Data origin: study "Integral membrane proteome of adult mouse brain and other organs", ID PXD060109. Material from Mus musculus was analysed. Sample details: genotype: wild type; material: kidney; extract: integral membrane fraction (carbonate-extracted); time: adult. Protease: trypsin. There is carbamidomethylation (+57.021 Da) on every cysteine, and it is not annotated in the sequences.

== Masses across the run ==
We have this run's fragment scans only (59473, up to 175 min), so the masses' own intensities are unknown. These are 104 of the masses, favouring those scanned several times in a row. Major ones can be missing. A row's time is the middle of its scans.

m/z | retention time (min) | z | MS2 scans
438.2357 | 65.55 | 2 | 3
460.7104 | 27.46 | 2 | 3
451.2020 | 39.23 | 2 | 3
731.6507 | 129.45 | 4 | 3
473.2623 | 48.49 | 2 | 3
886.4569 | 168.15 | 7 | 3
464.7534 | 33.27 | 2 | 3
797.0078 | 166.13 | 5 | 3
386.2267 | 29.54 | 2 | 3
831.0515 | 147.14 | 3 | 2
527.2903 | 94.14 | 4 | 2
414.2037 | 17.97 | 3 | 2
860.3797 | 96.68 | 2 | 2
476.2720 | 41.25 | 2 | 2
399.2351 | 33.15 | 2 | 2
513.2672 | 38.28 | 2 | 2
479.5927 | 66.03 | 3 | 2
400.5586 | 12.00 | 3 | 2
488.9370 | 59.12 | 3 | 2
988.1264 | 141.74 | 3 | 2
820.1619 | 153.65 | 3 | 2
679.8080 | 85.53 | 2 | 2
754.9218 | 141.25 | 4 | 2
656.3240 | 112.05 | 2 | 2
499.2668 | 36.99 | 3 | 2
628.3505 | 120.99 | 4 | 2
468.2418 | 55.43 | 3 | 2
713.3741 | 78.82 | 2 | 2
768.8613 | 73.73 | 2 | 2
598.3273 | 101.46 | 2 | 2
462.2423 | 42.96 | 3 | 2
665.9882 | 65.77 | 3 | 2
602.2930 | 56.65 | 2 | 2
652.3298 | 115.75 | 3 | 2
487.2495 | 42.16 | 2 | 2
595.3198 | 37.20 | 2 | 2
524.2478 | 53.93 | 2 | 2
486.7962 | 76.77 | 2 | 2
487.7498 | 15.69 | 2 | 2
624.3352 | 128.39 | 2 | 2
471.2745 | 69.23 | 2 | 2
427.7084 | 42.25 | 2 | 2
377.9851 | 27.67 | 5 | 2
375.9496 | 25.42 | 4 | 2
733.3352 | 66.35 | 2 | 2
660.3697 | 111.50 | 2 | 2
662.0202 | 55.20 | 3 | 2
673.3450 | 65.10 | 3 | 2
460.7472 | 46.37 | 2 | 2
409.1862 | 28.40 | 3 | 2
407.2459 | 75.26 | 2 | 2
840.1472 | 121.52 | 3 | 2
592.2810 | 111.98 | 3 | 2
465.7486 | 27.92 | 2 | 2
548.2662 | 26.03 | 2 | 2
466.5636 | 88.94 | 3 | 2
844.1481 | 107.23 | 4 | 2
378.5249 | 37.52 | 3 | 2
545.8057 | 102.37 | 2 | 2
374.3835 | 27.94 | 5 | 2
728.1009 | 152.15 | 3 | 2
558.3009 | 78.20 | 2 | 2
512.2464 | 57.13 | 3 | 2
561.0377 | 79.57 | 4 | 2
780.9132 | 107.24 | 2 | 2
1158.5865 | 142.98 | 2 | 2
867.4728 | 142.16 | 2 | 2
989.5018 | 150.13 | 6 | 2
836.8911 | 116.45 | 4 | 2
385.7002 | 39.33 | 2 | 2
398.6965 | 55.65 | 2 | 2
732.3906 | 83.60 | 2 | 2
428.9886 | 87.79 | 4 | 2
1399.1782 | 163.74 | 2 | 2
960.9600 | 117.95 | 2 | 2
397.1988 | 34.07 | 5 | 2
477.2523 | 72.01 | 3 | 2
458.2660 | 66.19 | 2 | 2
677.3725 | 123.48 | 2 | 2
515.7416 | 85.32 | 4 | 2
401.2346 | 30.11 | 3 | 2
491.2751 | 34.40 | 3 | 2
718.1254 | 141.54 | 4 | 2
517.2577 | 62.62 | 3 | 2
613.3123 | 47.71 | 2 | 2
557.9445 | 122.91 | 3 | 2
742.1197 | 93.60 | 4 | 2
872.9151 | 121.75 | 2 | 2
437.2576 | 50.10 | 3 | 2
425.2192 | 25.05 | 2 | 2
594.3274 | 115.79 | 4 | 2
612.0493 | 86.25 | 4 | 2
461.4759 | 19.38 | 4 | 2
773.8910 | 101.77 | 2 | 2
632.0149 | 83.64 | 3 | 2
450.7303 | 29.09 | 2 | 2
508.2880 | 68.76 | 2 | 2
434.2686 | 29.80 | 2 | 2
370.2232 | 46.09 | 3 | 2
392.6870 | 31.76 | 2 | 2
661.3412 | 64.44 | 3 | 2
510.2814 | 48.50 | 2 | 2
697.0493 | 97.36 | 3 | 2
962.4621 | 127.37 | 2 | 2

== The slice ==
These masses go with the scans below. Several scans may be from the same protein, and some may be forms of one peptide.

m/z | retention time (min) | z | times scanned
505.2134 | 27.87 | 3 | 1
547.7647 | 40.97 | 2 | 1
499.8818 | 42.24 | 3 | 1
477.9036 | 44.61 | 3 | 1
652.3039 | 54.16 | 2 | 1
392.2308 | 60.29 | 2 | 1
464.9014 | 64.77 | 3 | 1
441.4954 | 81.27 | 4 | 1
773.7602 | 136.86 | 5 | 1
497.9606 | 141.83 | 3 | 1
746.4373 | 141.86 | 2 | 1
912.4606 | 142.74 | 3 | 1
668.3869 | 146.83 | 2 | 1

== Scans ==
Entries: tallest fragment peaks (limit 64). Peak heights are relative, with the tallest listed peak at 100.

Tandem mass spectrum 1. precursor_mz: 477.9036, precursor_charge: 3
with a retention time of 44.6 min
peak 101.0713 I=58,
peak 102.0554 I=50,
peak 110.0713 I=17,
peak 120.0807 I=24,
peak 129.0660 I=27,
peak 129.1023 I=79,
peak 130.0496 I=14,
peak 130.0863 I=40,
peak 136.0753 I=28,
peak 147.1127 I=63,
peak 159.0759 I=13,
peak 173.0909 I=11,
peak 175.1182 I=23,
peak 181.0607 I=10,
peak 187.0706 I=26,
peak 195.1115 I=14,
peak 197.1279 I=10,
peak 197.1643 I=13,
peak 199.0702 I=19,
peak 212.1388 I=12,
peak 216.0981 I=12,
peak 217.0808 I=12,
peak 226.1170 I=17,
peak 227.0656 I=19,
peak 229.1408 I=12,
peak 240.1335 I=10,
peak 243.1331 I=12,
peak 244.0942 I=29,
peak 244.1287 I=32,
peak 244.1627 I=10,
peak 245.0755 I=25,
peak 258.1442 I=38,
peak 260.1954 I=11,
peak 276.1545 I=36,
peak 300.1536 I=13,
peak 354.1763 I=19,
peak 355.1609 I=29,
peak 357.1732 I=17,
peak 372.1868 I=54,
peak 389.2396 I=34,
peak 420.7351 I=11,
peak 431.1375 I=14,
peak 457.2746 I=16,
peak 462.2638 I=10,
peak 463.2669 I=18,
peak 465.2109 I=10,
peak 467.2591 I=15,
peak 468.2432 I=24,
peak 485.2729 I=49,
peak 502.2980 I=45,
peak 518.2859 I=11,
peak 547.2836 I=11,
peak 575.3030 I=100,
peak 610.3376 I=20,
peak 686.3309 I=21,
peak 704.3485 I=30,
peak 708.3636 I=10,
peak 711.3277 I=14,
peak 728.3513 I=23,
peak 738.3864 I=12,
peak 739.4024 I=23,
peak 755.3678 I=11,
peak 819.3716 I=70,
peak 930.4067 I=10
Assigned peaks: [(147.11, "y1 +K"), (276.15, "y2 +E"), (389.24, "y3 +L"), (518.29, "y4 +E"), (575.30, "y5 +G"), (704.35, "y6 +E"), (819.37, "y7 +D"), (244.13, "b2 +KD"), (372.19, "b3 +Q"), (485.27, "b4 +L"), (728.35, "b6 +QD"), (129.10, "y1-H2O"), (130.09, "y1-NH3"), (258.14, "y2-H2O"), (686.33, "y6-H2O"), (930.41, "y8-NH3"), (465.21, "y8-H2O^2"), (226.12, "b2-H2O"), (354.18, "b3-H2O"), (355.16, "b3-NH3"), (467.26, "b4-H2O"), (468.24, "b4-NH3"), (711.33, "b6-NH3"), (457.27, "a4"), (159.08, "EG-CO internal"), (187.07, "EG internal"), (216.10, "DQ-CO internal"), (217.08, "DE-CO internal"), (227.07, "DE-H2O internal"), (243.13, "EL internal"), (244.09, "DQ internal"), (245.08, "DE internal"), (300.15, "GEL internal"), (431.14, "DEGE internal"), (101.07, "Q immonium"), (102.06, "E immonium")]
Possible identities: {"KDQLQDEGELEK": "firm"}

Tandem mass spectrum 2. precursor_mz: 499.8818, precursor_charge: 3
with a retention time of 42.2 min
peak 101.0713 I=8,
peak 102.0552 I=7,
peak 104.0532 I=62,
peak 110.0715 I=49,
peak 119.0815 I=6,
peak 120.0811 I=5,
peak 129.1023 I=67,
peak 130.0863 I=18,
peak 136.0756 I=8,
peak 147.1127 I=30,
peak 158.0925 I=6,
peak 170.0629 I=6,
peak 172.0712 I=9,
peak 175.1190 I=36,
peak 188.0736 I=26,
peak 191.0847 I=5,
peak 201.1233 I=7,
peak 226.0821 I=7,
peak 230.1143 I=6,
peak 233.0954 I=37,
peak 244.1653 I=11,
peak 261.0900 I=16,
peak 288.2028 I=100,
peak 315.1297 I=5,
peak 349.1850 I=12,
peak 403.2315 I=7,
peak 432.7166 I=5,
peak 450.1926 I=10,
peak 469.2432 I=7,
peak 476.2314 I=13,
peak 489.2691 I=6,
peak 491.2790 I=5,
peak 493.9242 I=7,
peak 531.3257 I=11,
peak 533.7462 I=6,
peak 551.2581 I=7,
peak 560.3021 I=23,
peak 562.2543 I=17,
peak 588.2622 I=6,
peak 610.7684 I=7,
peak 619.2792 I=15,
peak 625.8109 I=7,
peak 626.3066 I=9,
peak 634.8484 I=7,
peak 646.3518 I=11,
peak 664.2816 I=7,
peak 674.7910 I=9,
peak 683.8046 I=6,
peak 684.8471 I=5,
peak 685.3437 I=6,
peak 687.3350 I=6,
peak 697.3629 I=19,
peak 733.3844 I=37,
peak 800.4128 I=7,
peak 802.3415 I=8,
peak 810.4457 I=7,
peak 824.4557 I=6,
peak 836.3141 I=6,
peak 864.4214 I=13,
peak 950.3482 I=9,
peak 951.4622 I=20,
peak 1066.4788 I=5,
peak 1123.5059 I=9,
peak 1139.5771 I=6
Assigned peaks: [(175.12, "y1 +R"), (288.20, "y2 +L"), (403.23, "y3 +D"), (531.33, "y4 +K"), (646.35, "y5 +D"), (733.38, "y6 +S"), (864.42, "y7 +M"), (432.72, "y7^2"), (951.46, "y8 +S"), (476.23, "y8^2"), (1066.48, "y9 +D"), (533.75, "y9^2"), (1123.51, "y10 +G"), (562.25, "y10^2"), (619.28, "y11^2 +N"), (683.80, "y12^2 +E"), (261.09, "b2 +ME"), (158.09, "y1-NH3"), (610.77, "y11-NH3^2"), (674.79, "y12-H2O^2"), (233.10, "a2"), (172.07, "NG internal"), (102.06, "E immonium"), (104.05, "M immonium")]
Possible identities: {"MENGDSMSDKDLR": "firm"}

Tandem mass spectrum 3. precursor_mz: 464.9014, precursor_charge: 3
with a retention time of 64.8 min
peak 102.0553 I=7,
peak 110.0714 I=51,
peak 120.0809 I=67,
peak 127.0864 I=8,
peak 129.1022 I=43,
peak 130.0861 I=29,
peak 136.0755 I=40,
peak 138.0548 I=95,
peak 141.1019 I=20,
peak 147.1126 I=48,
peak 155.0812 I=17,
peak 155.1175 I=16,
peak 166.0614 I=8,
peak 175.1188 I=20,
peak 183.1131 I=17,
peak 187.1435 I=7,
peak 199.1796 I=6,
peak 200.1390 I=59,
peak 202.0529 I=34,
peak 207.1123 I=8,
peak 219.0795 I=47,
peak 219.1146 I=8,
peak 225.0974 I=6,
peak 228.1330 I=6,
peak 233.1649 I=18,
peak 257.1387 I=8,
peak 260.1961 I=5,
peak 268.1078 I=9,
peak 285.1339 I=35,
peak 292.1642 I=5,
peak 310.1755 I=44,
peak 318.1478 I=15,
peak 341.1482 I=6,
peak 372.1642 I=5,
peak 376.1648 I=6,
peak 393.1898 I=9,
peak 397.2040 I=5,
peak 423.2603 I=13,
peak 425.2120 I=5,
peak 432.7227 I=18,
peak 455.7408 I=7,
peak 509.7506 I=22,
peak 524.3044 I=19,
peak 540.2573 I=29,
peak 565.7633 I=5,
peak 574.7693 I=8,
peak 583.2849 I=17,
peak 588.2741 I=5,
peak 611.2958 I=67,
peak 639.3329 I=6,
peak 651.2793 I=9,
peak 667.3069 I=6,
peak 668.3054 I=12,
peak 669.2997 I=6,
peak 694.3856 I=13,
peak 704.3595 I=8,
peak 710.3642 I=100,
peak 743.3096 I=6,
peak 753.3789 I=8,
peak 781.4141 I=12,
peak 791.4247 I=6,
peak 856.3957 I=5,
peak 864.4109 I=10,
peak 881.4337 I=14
Assigned peaks: [(147.11, "y1 +K"), (310.18, "y2 +Y"), (423.26, "y3 +I"), (524.30, "y4 +T"), (639.33, "y5 +D"), (753.38, "y6 +N"), (881.43, "y7 +Q"), (509.75, "y8^2 +H"), (583.28, "y9^2 +F"), (228.13, "b2 +NI"), (129.10, "y1-H2O"), (130.09, "y1-NH3"), (292.16, "y2-H2O"), (864.41, "y7-NH3"), (574.77, "y9-NH3^2"), (200.14, "a2"), (110.07, "H immonium"), (120.08, "F immonium"), (136.08, "Y immonium")]
Possible identities: {"NIFHQNDTIYK": "firm"}
Probable second peptide in the scan: AM[Oxidation]VAFSMR [z=2] - y1 175.12, b2 219.08, b3 318.15, y3 393.19, y4 540.26, y5 611.30, y6 710.36

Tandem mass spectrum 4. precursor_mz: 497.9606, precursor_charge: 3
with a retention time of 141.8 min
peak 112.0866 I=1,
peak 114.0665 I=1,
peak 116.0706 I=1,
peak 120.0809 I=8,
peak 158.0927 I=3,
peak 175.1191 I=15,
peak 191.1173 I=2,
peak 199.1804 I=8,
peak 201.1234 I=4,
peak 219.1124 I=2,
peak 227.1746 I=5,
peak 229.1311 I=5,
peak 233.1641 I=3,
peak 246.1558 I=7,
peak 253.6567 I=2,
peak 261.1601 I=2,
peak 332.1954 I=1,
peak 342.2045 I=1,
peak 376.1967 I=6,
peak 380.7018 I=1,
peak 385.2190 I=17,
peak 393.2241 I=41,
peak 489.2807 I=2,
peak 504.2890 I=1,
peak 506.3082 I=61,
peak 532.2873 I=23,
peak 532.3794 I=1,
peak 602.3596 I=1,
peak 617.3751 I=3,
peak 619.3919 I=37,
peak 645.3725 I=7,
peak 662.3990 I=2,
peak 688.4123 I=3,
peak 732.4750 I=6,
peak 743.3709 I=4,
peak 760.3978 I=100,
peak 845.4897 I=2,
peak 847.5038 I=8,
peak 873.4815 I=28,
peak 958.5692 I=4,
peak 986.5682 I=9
Assigned peaks: [(175.12, "y1 +R"), (246.16, "y2 +A"), (393.22, "y3 +F"), (506.31, "y4 +L"), (253.66, "y4^2"), (619.39, "y5 +L"), (732.48, "y6 +I"), (847.50, "y7 +D"), (385.22, "b3 +RLD"), (532.29, "b4 +F"), (645.37, "b5 +L"), (760.40, "b6 +D"), (380.70, "b6^2"), (873.48, "b7 +I"), (986.57, "b8 +L"), (158.09, "y1-NH3"), (229.13, "y2-NH3"), (376.20, "y3-NH3"), (489.28, "y4-NH3"), (602.36, "y5-NH3"), (743.37, "b6-NH3"), (504.29, "a4"), (617.38, "a5"), (845.49, "a7"), (958.57, "a8"), (191.12, "FA-CO internal"), (199.18, "IL-CO internal"), (219.11, "FA internal"), (227.17, "IL internal"), (233.16, "FL-CO internal"), (261.16, "FL internal"), (332.20, "LFA internal"), (342.20, "LDI internal"), (112.09, "R-NH3 immonium"), (120.08, "F immonium")]
Possible identities: {"RLDFLDILLFAR": "firm"}

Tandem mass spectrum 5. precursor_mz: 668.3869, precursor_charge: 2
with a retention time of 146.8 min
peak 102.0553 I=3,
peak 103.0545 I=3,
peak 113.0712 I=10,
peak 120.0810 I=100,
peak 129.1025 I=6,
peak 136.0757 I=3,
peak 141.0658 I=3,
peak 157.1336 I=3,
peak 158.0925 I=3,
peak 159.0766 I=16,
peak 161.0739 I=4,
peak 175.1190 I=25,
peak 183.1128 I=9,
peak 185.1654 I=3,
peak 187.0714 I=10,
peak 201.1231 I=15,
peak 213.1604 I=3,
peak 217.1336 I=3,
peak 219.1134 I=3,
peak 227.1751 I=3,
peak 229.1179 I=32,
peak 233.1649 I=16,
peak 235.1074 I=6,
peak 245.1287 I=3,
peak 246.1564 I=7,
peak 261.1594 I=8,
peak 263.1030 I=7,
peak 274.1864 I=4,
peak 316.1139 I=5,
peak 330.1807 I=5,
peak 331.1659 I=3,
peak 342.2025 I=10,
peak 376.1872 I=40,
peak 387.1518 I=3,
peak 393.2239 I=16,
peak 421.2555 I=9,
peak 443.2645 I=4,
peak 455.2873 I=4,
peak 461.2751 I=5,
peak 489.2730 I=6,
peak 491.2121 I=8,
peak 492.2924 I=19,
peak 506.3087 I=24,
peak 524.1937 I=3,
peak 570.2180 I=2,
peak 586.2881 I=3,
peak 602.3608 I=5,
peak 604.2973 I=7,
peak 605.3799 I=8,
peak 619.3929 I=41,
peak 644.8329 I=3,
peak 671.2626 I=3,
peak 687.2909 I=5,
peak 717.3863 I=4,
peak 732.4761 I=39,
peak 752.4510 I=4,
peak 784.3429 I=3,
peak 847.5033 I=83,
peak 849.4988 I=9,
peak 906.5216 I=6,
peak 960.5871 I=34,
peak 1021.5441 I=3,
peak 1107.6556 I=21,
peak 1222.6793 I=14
Relative to scan 4, this peptide measures about 156.10 Da lighter. Recurring here: scan 4's y1, y2, y3, y4, y5, y6 and y7. Shifted by that mass: that scan's b3 to 229.12 (b2 here), b4 to 376.19 (b3 here), b5 to 489.27 (b4 here), b6 to 604.30 (b5 here), b7 to 717.39 (b6 here).
Assigned peaks: [(175.12, "y1 +R"), (246.16, "y2 +A"), (393.22, "y3 +F"), (506.31, "y4 +L"), (619.39, "y5 +L"), (732.48, "y6 +I"), (847.50, "y7 +D"), (960.59, "y8 +L"), (1107.66, "y9 +F"), (1222.68, "y10 +D"), (229.12, "b2 +LD"), (376.19, "b3 +F"), (489.27, "b4 +L"), (604.30, "b5 +D"), (717.39, "b6 +I"), (158.09, "y1-NH3"), (602.36, "y5-NH3"), (586.29, "b5-H2O"), (201.12, "a2"), (461.28, "a4"), (219.11, "FA internal"), (227.18, "IL internal"), (233.16, "FL-CO internal"), (235.11, "DF-CO internal"), (261.16, "FL internal"), (263.10, "DF internal"), (342.20, "LDI internal"), (455.29, "LDIL internal"), (491.21, "DFLD internal"), (120.08, "F immonium")]
Possible identities: {"LDFLDILLFAR": "firm"}

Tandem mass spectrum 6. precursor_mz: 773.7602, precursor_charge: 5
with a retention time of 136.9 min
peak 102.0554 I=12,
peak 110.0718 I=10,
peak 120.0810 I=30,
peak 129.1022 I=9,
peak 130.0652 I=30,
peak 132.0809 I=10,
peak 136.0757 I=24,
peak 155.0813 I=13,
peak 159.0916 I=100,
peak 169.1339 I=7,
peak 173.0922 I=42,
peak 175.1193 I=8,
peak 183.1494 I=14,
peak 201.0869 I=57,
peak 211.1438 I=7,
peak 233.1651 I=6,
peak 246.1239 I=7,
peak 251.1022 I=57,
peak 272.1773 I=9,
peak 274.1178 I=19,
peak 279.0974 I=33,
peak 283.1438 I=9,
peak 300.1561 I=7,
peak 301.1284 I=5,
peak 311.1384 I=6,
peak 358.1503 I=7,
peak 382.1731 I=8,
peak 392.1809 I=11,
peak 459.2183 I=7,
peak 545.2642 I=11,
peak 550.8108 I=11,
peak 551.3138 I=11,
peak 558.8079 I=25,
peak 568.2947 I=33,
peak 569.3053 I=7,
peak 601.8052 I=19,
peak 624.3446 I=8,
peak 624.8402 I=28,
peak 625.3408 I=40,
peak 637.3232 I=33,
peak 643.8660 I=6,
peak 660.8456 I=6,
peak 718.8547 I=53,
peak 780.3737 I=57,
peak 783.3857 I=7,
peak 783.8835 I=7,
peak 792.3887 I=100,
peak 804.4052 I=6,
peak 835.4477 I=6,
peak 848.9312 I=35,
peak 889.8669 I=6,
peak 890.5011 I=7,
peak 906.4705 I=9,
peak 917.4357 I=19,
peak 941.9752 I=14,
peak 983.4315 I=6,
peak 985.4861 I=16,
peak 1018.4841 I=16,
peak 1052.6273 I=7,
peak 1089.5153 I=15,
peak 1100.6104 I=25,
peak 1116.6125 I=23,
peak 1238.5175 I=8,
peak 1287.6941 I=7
Assigned peaks: [(175.12, "y1 +R"), (568.29, "y4 +HQQ"), (780.37, "y6 +PD"), (917.44, "y7 +H"), (459.22, "y7^2"), (1018.48, "y8 +T"), (1089.52, "y9 +A"), (545.26, "y9^2"), (601.81, "y10^2 +L"), (637.32, "y11^2 +A"), (718.85, "y12^2 +Y"), (792.39, "y13^2 +F"), (848.93, "y14^2 +I"), (941.98, "y15^2 +W"), (985.49, "y16^2 +S"), (201.09, "b2 +AE"), (300.16, "b3 +V"), (382.17, "y6-NH3^2"), (783.39, "y13-H2O^2"), (783.88, "y13-NH3^2"), (889.87, "b17-H2O^2"), (173.09, "a2"), (246.12, "SW-CO internal"), (274.12, "SW internal"), (283.14, "FY-CO internal"), (311.14, "FY internal"), (102.06, "E immonium"), (110.07, "H immonium"), (120.08, "F immonium"), (136.08, "Y immonium"), (159.09, "W immonium")]
Possible identities: {"AEVDTFMFEGHDTTASGVSWIFYALATHPDHQQR": "good"}

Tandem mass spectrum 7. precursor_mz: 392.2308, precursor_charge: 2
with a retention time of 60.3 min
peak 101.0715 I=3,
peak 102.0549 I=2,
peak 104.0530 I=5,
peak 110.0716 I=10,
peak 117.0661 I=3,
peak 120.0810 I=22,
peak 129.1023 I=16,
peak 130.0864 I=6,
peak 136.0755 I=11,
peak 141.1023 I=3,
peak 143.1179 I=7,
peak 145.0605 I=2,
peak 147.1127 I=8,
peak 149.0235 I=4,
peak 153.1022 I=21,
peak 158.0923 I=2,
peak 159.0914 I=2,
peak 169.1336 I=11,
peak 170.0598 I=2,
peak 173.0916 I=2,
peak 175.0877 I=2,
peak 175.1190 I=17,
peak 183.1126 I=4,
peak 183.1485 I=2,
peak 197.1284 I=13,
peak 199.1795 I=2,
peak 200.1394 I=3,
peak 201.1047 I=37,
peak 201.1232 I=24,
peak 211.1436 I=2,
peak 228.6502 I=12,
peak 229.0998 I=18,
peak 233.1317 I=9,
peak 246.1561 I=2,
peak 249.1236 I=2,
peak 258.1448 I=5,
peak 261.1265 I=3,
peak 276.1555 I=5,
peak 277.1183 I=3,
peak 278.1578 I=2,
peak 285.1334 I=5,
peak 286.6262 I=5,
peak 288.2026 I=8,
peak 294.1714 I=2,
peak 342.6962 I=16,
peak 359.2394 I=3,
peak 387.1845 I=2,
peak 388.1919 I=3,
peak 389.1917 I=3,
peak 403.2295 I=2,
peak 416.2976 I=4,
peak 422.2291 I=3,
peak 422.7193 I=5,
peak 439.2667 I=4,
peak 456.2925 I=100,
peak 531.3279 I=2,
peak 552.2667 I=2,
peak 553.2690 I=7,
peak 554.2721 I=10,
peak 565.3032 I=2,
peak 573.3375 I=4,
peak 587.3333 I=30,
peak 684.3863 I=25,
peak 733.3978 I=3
Assigned peaks: [(175.12, "y1 +R"), (246.16, "y2 +A"), (359.24, "y3 +L"), (456.29, "y4 +P"), (228.65, "y4^2"), (587.33, "y5 +M"), (294.17, "y5^2"), (684.39, "y6 +P"), (342.70, "y6^2"), (197.13, "b2 +VP"), (158.09, "y1-NH3"), (439.27, "y4-NH3"), (169.13, "a2"), (183.15, "PL-CO internal"), (201.10, "PM-CO internal"), (211.14, "PL internal"), (229.10, "PM internal"), (104.05, "M immonium")]
Possible identities: {"VPMPLAR": "firm"}

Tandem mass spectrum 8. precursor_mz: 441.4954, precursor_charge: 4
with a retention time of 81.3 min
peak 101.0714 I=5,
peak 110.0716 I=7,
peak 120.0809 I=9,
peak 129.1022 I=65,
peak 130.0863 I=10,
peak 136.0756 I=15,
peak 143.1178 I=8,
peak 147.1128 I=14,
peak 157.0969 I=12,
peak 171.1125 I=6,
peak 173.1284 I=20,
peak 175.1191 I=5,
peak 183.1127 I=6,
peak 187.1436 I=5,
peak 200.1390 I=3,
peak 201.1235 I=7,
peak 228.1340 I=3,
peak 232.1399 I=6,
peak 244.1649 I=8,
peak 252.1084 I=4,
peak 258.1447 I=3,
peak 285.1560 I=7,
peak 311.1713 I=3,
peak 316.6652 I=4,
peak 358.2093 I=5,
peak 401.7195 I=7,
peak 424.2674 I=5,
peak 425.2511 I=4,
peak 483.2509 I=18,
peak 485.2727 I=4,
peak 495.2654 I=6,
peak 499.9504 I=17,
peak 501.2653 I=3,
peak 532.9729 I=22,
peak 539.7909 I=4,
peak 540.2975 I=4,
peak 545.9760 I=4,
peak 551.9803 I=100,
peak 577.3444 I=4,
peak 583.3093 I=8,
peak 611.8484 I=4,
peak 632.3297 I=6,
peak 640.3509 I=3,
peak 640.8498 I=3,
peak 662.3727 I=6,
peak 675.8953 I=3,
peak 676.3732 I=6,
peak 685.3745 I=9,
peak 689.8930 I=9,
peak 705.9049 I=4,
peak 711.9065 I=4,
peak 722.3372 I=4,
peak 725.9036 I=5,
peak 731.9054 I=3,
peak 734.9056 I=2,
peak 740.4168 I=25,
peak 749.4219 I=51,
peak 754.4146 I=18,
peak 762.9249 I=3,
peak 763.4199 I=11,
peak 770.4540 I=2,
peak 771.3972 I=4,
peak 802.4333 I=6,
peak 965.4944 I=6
Assigned peaks: [(147.11, "y1 +K"), (244.16, "y2 +P"), (358.21, "y3 +N"), (495.27, "y4 +H"), (632.33, "y5 +H"), (316.67, "y5^2"), (802.43, "y7 +GL"), (401.72, "y7^2"), (965.49, "y8 +Y"), (483.25, "y8^2"), (539.79, "y9^2 +I"), (583.31, "y10^2 +S"), (157.10, "b2 +GV"), (285.16, "b3 +Q"), (485.27, "b5 +VT"), (130.09, "y1-NH3"), (129.10, "a2"), (101.07, "Q immonium"), (110.07, "H immonium"), (136.08, "Y immonium"), (540.30, "y9^2 iso1")]
Possible identities: {"GVQVTLSIYGLHHNPK": "firm"}

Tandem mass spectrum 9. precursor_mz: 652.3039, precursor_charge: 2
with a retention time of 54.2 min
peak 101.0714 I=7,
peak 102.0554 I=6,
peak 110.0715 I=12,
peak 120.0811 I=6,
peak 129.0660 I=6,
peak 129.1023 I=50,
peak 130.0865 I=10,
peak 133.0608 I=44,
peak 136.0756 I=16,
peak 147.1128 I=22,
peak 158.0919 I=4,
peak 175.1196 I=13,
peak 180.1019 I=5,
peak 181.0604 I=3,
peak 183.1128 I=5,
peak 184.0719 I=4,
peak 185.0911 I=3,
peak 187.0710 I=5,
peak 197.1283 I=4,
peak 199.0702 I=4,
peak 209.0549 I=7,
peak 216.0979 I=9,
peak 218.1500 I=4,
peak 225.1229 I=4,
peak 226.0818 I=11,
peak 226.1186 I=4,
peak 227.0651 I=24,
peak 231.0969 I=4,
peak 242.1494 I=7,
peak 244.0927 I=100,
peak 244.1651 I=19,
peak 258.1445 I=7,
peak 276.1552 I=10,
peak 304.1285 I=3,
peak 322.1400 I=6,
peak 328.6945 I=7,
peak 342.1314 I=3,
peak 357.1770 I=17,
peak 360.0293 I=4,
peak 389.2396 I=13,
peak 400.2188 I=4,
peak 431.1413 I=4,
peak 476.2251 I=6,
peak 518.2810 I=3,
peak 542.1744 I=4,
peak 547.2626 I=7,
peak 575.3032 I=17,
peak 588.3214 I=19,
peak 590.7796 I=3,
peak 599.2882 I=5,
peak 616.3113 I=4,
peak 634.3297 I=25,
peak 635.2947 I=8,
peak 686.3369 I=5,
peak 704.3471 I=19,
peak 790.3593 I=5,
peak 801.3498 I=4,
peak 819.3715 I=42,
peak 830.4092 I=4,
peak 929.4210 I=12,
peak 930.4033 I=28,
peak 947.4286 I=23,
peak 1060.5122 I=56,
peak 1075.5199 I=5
Against scan 1, this peptide measures about 128.10 Da lighter. The peaks in common include that scan's y1, y2, y3, y4, y5, y6 and y7. Shifted by that mass: scan 1's b3 to 244.09 (b2 here), b4 to 357.18 (b3 here).
Assigned peaks: [(147.11, "y1 +K"), (276.16, "y2 +E"), (389.24, "y3 +L"), (518.28, "y4 +E"), (575.30, "y5 +G"), (704.35, "y6 +E"), (819.37, "y7 +D"), (947.43, "y8 +Q"), (1060.51, "y9 +L"), (244.09, "b2 +DQ"), (357.18, "b3 +L"), (129.10, "y1-H2O"), (130.09, "y1-NH3"), (258.14, "y2-H2O"), (686.34, "y6-H2O"), (929.42, "y8-H2O"), (930.40, "y8-NH3"), (226.08, "b2-H2O"), (227.07, "b2-NH3"), (216.10, "a2"), (187.07, "EG internal"), (242.15, "QL internal"), (431.14, "DEGE internal"), (101.07, "Q immonium"), (102.06, "E immonium")]
Possible identities: {"DQLQDEGELEK": "firm"}

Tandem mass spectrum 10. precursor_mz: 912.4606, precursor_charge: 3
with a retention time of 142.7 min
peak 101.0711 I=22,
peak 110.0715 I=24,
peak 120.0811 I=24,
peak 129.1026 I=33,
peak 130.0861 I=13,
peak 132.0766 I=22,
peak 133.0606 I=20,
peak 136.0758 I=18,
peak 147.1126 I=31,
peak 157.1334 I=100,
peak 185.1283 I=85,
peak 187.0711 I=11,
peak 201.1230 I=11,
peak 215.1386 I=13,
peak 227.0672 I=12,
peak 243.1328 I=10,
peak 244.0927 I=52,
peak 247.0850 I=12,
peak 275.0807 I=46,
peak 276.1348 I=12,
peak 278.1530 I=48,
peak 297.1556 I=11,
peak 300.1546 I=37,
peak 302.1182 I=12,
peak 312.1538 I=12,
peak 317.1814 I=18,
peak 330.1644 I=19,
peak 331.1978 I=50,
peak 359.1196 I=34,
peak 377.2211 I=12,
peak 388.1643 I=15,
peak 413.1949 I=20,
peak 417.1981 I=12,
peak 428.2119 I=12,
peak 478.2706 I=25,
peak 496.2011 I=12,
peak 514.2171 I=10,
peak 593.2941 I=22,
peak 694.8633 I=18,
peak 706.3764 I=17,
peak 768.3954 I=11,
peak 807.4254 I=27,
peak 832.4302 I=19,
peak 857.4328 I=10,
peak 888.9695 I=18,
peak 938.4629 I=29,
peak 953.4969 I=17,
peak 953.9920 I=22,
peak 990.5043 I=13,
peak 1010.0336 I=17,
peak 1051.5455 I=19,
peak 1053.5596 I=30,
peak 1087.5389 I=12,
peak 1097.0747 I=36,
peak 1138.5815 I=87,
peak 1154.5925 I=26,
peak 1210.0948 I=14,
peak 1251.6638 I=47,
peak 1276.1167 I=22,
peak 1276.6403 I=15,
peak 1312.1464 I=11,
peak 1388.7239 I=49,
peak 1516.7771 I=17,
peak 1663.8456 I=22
Assigned peaks: [(147.11, "y1 +K"), (278.15, "y2 +M"), (377.22, "y3 +V"), (478.27, "y4 +T"), (593.29, "y5 +D"), (297.16, "y5^2"), (706.38, "y6 +L"), (807.43, "y7 +T"), (938.46, "y8 +M"), (1051.55, "y9 +L"), (1138.58, "y10 +S"), (1251.66, "y11 +I"), (1388.72, "y12 +H"), (694.86, "y12^2"), (1516.78, "y13 +Q"), (1663.85, "y14 +F"), (832.43, "y14^2"), (888.97, "y15^2 +I"), (953.50, "y16^2 +E"), (1010.03, "y17^2 +I"), (1053.56, "y18^2 +S"), (1097.07, "y19^2 +S"), (1154.59, "y20^2 +D"), (1276.12, "y22^2 +DQ"), (185.13, "b2 +LA"), (300.15, "b3 +D"), (428.21, "b4 +Q"), (129.10, "y1-H2O"), (130.09, "y1-NH3"), (1210.09, "y21-NH3^2"), (157.13, "a2"), (187.07, "AD internal"), (201.12, "SI internal"), (215.14, "TL internal"), (243.13, "IE internal"), (244.09, "DQ internal"), (276.13, "FQ internal"), (312.15, "SIE-H2O internal"), (330.16, "SIE internal"), (359.12, "DQD internal"), (413.19, "FQH internal"), (417.20, "SSIE internal"), (101.07, "Q immonium"), (110.07, "H immonium"), (120.08, "F immonium"), (953.99, "y16^2 iso1")]
Possible identities: {"LADQDSSIEIFQHISLMTLDTVMK": "firm"}

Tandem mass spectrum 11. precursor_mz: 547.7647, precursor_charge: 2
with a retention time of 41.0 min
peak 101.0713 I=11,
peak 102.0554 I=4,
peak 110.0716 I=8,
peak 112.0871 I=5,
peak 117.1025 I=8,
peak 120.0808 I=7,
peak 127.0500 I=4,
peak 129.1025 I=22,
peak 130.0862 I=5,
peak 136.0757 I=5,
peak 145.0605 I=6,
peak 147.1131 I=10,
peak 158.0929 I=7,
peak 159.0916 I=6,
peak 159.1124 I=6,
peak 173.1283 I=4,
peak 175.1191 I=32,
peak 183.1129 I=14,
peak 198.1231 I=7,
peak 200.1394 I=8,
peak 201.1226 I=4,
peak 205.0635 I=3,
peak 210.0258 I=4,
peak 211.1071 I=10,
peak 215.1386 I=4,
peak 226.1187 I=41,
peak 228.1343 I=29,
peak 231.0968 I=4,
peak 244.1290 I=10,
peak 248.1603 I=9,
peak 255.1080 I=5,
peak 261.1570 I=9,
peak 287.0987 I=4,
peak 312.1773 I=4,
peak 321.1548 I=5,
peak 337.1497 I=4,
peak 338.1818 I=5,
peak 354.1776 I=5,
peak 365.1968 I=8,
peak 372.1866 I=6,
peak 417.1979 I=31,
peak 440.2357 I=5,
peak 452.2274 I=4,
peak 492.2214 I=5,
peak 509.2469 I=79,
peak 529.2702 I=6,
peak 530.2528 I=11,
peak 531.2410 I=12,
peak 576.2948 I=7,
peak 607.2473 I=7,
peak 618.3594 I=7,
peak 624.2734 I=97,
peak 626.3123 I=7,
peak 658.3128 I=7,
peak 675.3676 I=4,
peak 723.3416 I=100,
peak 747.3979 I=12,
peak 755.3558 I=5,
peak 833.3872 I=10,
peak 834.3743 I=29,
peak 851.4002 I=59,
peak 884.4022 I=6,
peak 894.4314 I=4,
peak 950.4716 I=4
Assigned peaks: [(175.12, "y1 +R"), (338.18, "y2 +Y"), (452.23, "y3 +N"), (509.25, "y4 +G"), (624.27, "y5 +D"), (723.34, "y6 +V"), (851.40, "y7 +Q"), (950.47, "y8 +V"), (145.06, "b2 +GS"), (244.13, "b3 +V"), (372.19, "b4 +Q"), (158.09, "y1-NH3"), (321.15, "y2-NH3"), (492.22, "y4-NH3"), (607.25, "y5-NH3"), (833.39, "y7-H2O"), (834.37, "y7-NH3"), (417.20, "y7-H2O^2"), (127.05, "b2-H2O"), (226.12, "b3-H2O"), (354.18, "b4-H2O"), (200.14, "VQ-CO internal"), (228.13, "VQ internal"), (287.10, "DGN internal"), (101.07, "Q immonium"), (112.09, "R-NH3 immonium"), (136.08, "Y immonium")]
Possible identities: {"GSVQVDGNYR": "firm"}
Probable second peptide in the scan: RKEDEVEEWQHR [z=3] - y2 312.18, y3 440.24, b4 529.27, y4 626.31, b5 658.31, y5 755.36, y6 884.40

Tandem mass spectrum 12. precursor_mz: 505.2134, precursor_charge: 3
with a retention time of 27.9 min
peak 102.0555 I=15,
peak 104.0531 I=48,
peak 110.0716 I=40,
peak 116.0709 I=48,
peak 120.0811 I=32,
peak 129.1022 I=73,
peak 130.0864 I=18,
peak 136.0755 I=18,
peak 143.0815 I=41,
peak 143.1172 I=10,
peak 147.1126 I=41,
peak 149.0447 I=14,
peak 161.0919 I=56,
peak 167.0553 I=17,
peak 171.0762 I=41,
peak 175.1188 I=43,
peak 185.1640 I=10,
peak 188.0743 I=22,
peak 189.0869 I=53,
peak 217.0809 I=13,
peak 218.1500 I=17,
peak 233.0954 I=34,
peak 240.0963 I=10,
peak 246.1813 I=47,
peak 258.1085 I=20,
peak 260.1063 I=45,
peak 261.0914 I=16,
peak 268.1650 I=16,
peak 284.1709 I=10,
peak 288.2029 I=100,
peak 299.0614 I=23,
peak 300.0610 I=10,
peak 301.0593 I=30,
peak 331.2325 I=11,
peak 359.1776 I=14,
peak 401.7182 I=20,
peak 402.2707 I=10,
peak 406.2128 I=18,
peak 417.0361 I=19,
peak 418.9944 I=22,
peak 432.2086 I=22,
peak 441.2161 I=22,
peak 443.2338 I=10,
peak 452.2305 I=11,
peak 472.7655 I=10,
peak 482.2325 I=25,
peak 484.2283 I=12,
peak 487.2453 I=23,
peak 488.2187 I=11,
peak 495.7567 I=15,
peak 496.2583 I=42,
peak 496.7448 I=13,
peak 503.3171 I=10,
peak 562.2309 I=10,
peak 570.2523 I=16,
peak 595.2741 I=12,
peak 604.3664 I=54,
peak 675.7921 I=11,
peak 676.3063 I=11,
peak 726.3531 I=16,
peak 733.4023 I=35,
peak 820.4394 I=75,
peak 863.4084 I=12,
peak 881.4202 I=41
Against scan 2, the neutral mass is about 15.99 Da heavier. The peaks in common include that scan's b2, y1 and y2. Moved by the same mass, divided by the ion's charge: that scan's y8^2 to 484.23, y10^2 to 570.25.
Assigned peaks: [(175.12, "y1 +R"), (288.20, "y2 +L"), (484.23, "y8^2"), (570.25, "y10^2 +GD"), (261.09, "b2 +ME"), (452.23, "y8-CH4SO^2"), (233.10, "a2"), (102.06, "E immonium"), (104.05, "M immonium")]
Possible identities: {"MENGDSM[Oxidation]SDKDLR": "good"}

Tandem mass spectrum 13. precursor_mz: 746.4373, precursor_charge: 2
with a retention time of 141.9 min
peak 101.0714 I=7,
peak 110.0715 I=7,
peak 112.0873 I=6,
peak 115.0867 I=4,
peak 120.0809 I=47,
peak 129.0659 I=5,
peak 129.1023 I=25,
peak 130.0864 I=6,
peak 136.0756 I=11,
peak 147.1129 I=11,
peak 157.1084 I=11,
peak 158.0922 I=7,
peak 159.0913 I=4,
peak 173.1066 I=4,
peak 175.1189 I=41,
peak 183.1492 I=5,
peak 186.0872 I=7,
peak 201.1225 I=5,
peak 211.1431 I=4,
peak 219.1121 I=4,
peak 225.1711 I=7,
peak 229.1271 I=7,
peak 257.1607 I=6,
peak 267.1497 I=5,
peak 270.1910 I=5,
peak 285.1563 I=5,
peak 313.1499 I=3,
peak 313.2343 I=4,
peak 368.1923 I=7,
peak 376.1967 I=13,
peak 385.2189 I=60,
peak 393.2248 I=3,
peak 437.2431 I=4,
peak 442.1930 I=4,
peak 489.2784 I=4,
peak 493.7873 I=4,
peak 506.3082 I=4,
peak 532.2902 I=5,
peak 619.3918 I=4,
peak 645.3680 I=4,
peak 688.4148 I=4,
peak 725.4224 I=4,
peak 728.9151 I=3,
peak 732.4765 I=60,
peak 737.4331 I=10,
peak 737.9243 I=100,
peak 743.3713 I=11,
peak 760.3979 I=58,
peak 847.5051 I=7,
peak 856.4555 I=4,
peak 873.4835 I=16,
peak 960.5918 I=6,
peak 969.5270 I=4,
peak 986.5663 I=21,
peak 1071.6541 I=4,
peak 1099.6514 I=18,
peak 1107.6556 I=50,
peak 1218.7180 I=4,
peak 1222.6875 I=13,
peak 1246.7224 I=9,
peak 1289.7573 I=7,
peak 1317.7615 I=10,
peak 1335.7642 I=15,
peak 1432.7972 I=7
The same neutral mass as scan 4, in a different charge state and at about the same time. Recurring here: that scan's b7, b8, y1, y3, y4, y5, y6 and y7.
Assigned peaks: [(175.12, "y1 +R"), (393.22, "y3 +FA"), (506.31, "y4 +L"), (619.39, "y5 +L"), (732.48, "y6 +I"), (847.51, "y7 +D"), (960.59, "y8 +L"), (1107.66, "y9 +F"), (1222.69, "y10 +D"), (1335.76, "y11 +L"), (270.19, "b2 +RL"), (385.22, "b3 +D"), (532.29, "b4 +F"), (645.37, "b5 +L"), (760.40, "b6 +D"), (873.48, "b7 +I"), (437.24, "b7^2"), (986.57, "b8 +L"), (493.79, "b8^2"), (1099.65, "b9 +L"), (1246.72, "b10 +F"), (1317.76, "b11 +A"), (157.11, "y1-H2O"), (158.09, "y1-NH3"), (229.13, "y2-NH3"), (376.20, "y3-NH3"), (489.28, "y4-NH3"), (368.19, "b3-NH3"), (743.37, "b6-NH3"), (856.46, "b7-NH3"), (1071.65, "a9"), (1218.72, "a10"), (1289.76, "a11"), (737.43, "p-H2O^2"), (737.92, "p-NH3^2"), (219.11, "FA internal"), (112.09, "R-NH3 immonium"), (120.08, "F immonium")]
Possible identities: {"RLDFLDILLFAR": "firm"}

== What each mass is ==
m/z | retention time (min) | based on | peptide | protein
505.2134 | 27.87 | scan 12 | MENGDSM[Oxidation]SDKDLR | Cyp4a10
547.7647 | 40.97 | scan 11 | GSVQVDGNYR | Cyp4a10
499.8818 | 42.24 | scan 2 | MENGDSMSDKDLR | Cyp4a10
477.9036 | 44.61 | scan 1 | KDQLQDEGELEK | Cyp4a10
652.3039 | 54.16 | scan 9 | DQLQDEGELEK | Cyp4a10
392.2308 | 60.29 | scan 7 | VPMPLAR | Cyp4a10
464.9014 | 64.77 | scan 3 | NIFHQNDTIYK | Cyp4a10
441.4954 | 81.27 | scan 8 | GVQVTLSIYGLHHNPK | Cyp4a10
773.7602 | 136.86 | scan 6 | AEVDTFMFEGHDTTASGVSWIFYALATHPDHQQR | Cyp4a10
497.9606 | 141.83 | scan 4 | RLDFLDILLFAR | Cyp4a10 (or a close relative)
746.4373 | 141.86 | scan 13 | RLDFLDILLFAR | Cyp4a10 (or a close relative)
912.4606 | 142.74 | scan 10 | LADQDSSIEIFQHISLMTLDTVMK | Cyp4a10
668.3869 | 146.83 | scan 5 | LDFLDILLFAR | Cyp4a10 (or a close relative)

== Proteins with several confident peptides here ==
- Scans 1, 2, 3, 4, 5, 6, 7, 8, 9, 10, 11, 12 and 13: 11 peptides of Cytochrome P450 4A10 (Cyp4a10, O88833). These scans cover residues 175-198, 205-214, 233-243, 270-281, 287-345, 407-422 and 486-492 of its 509 residues. 2 of the peptides could also come from a close relative.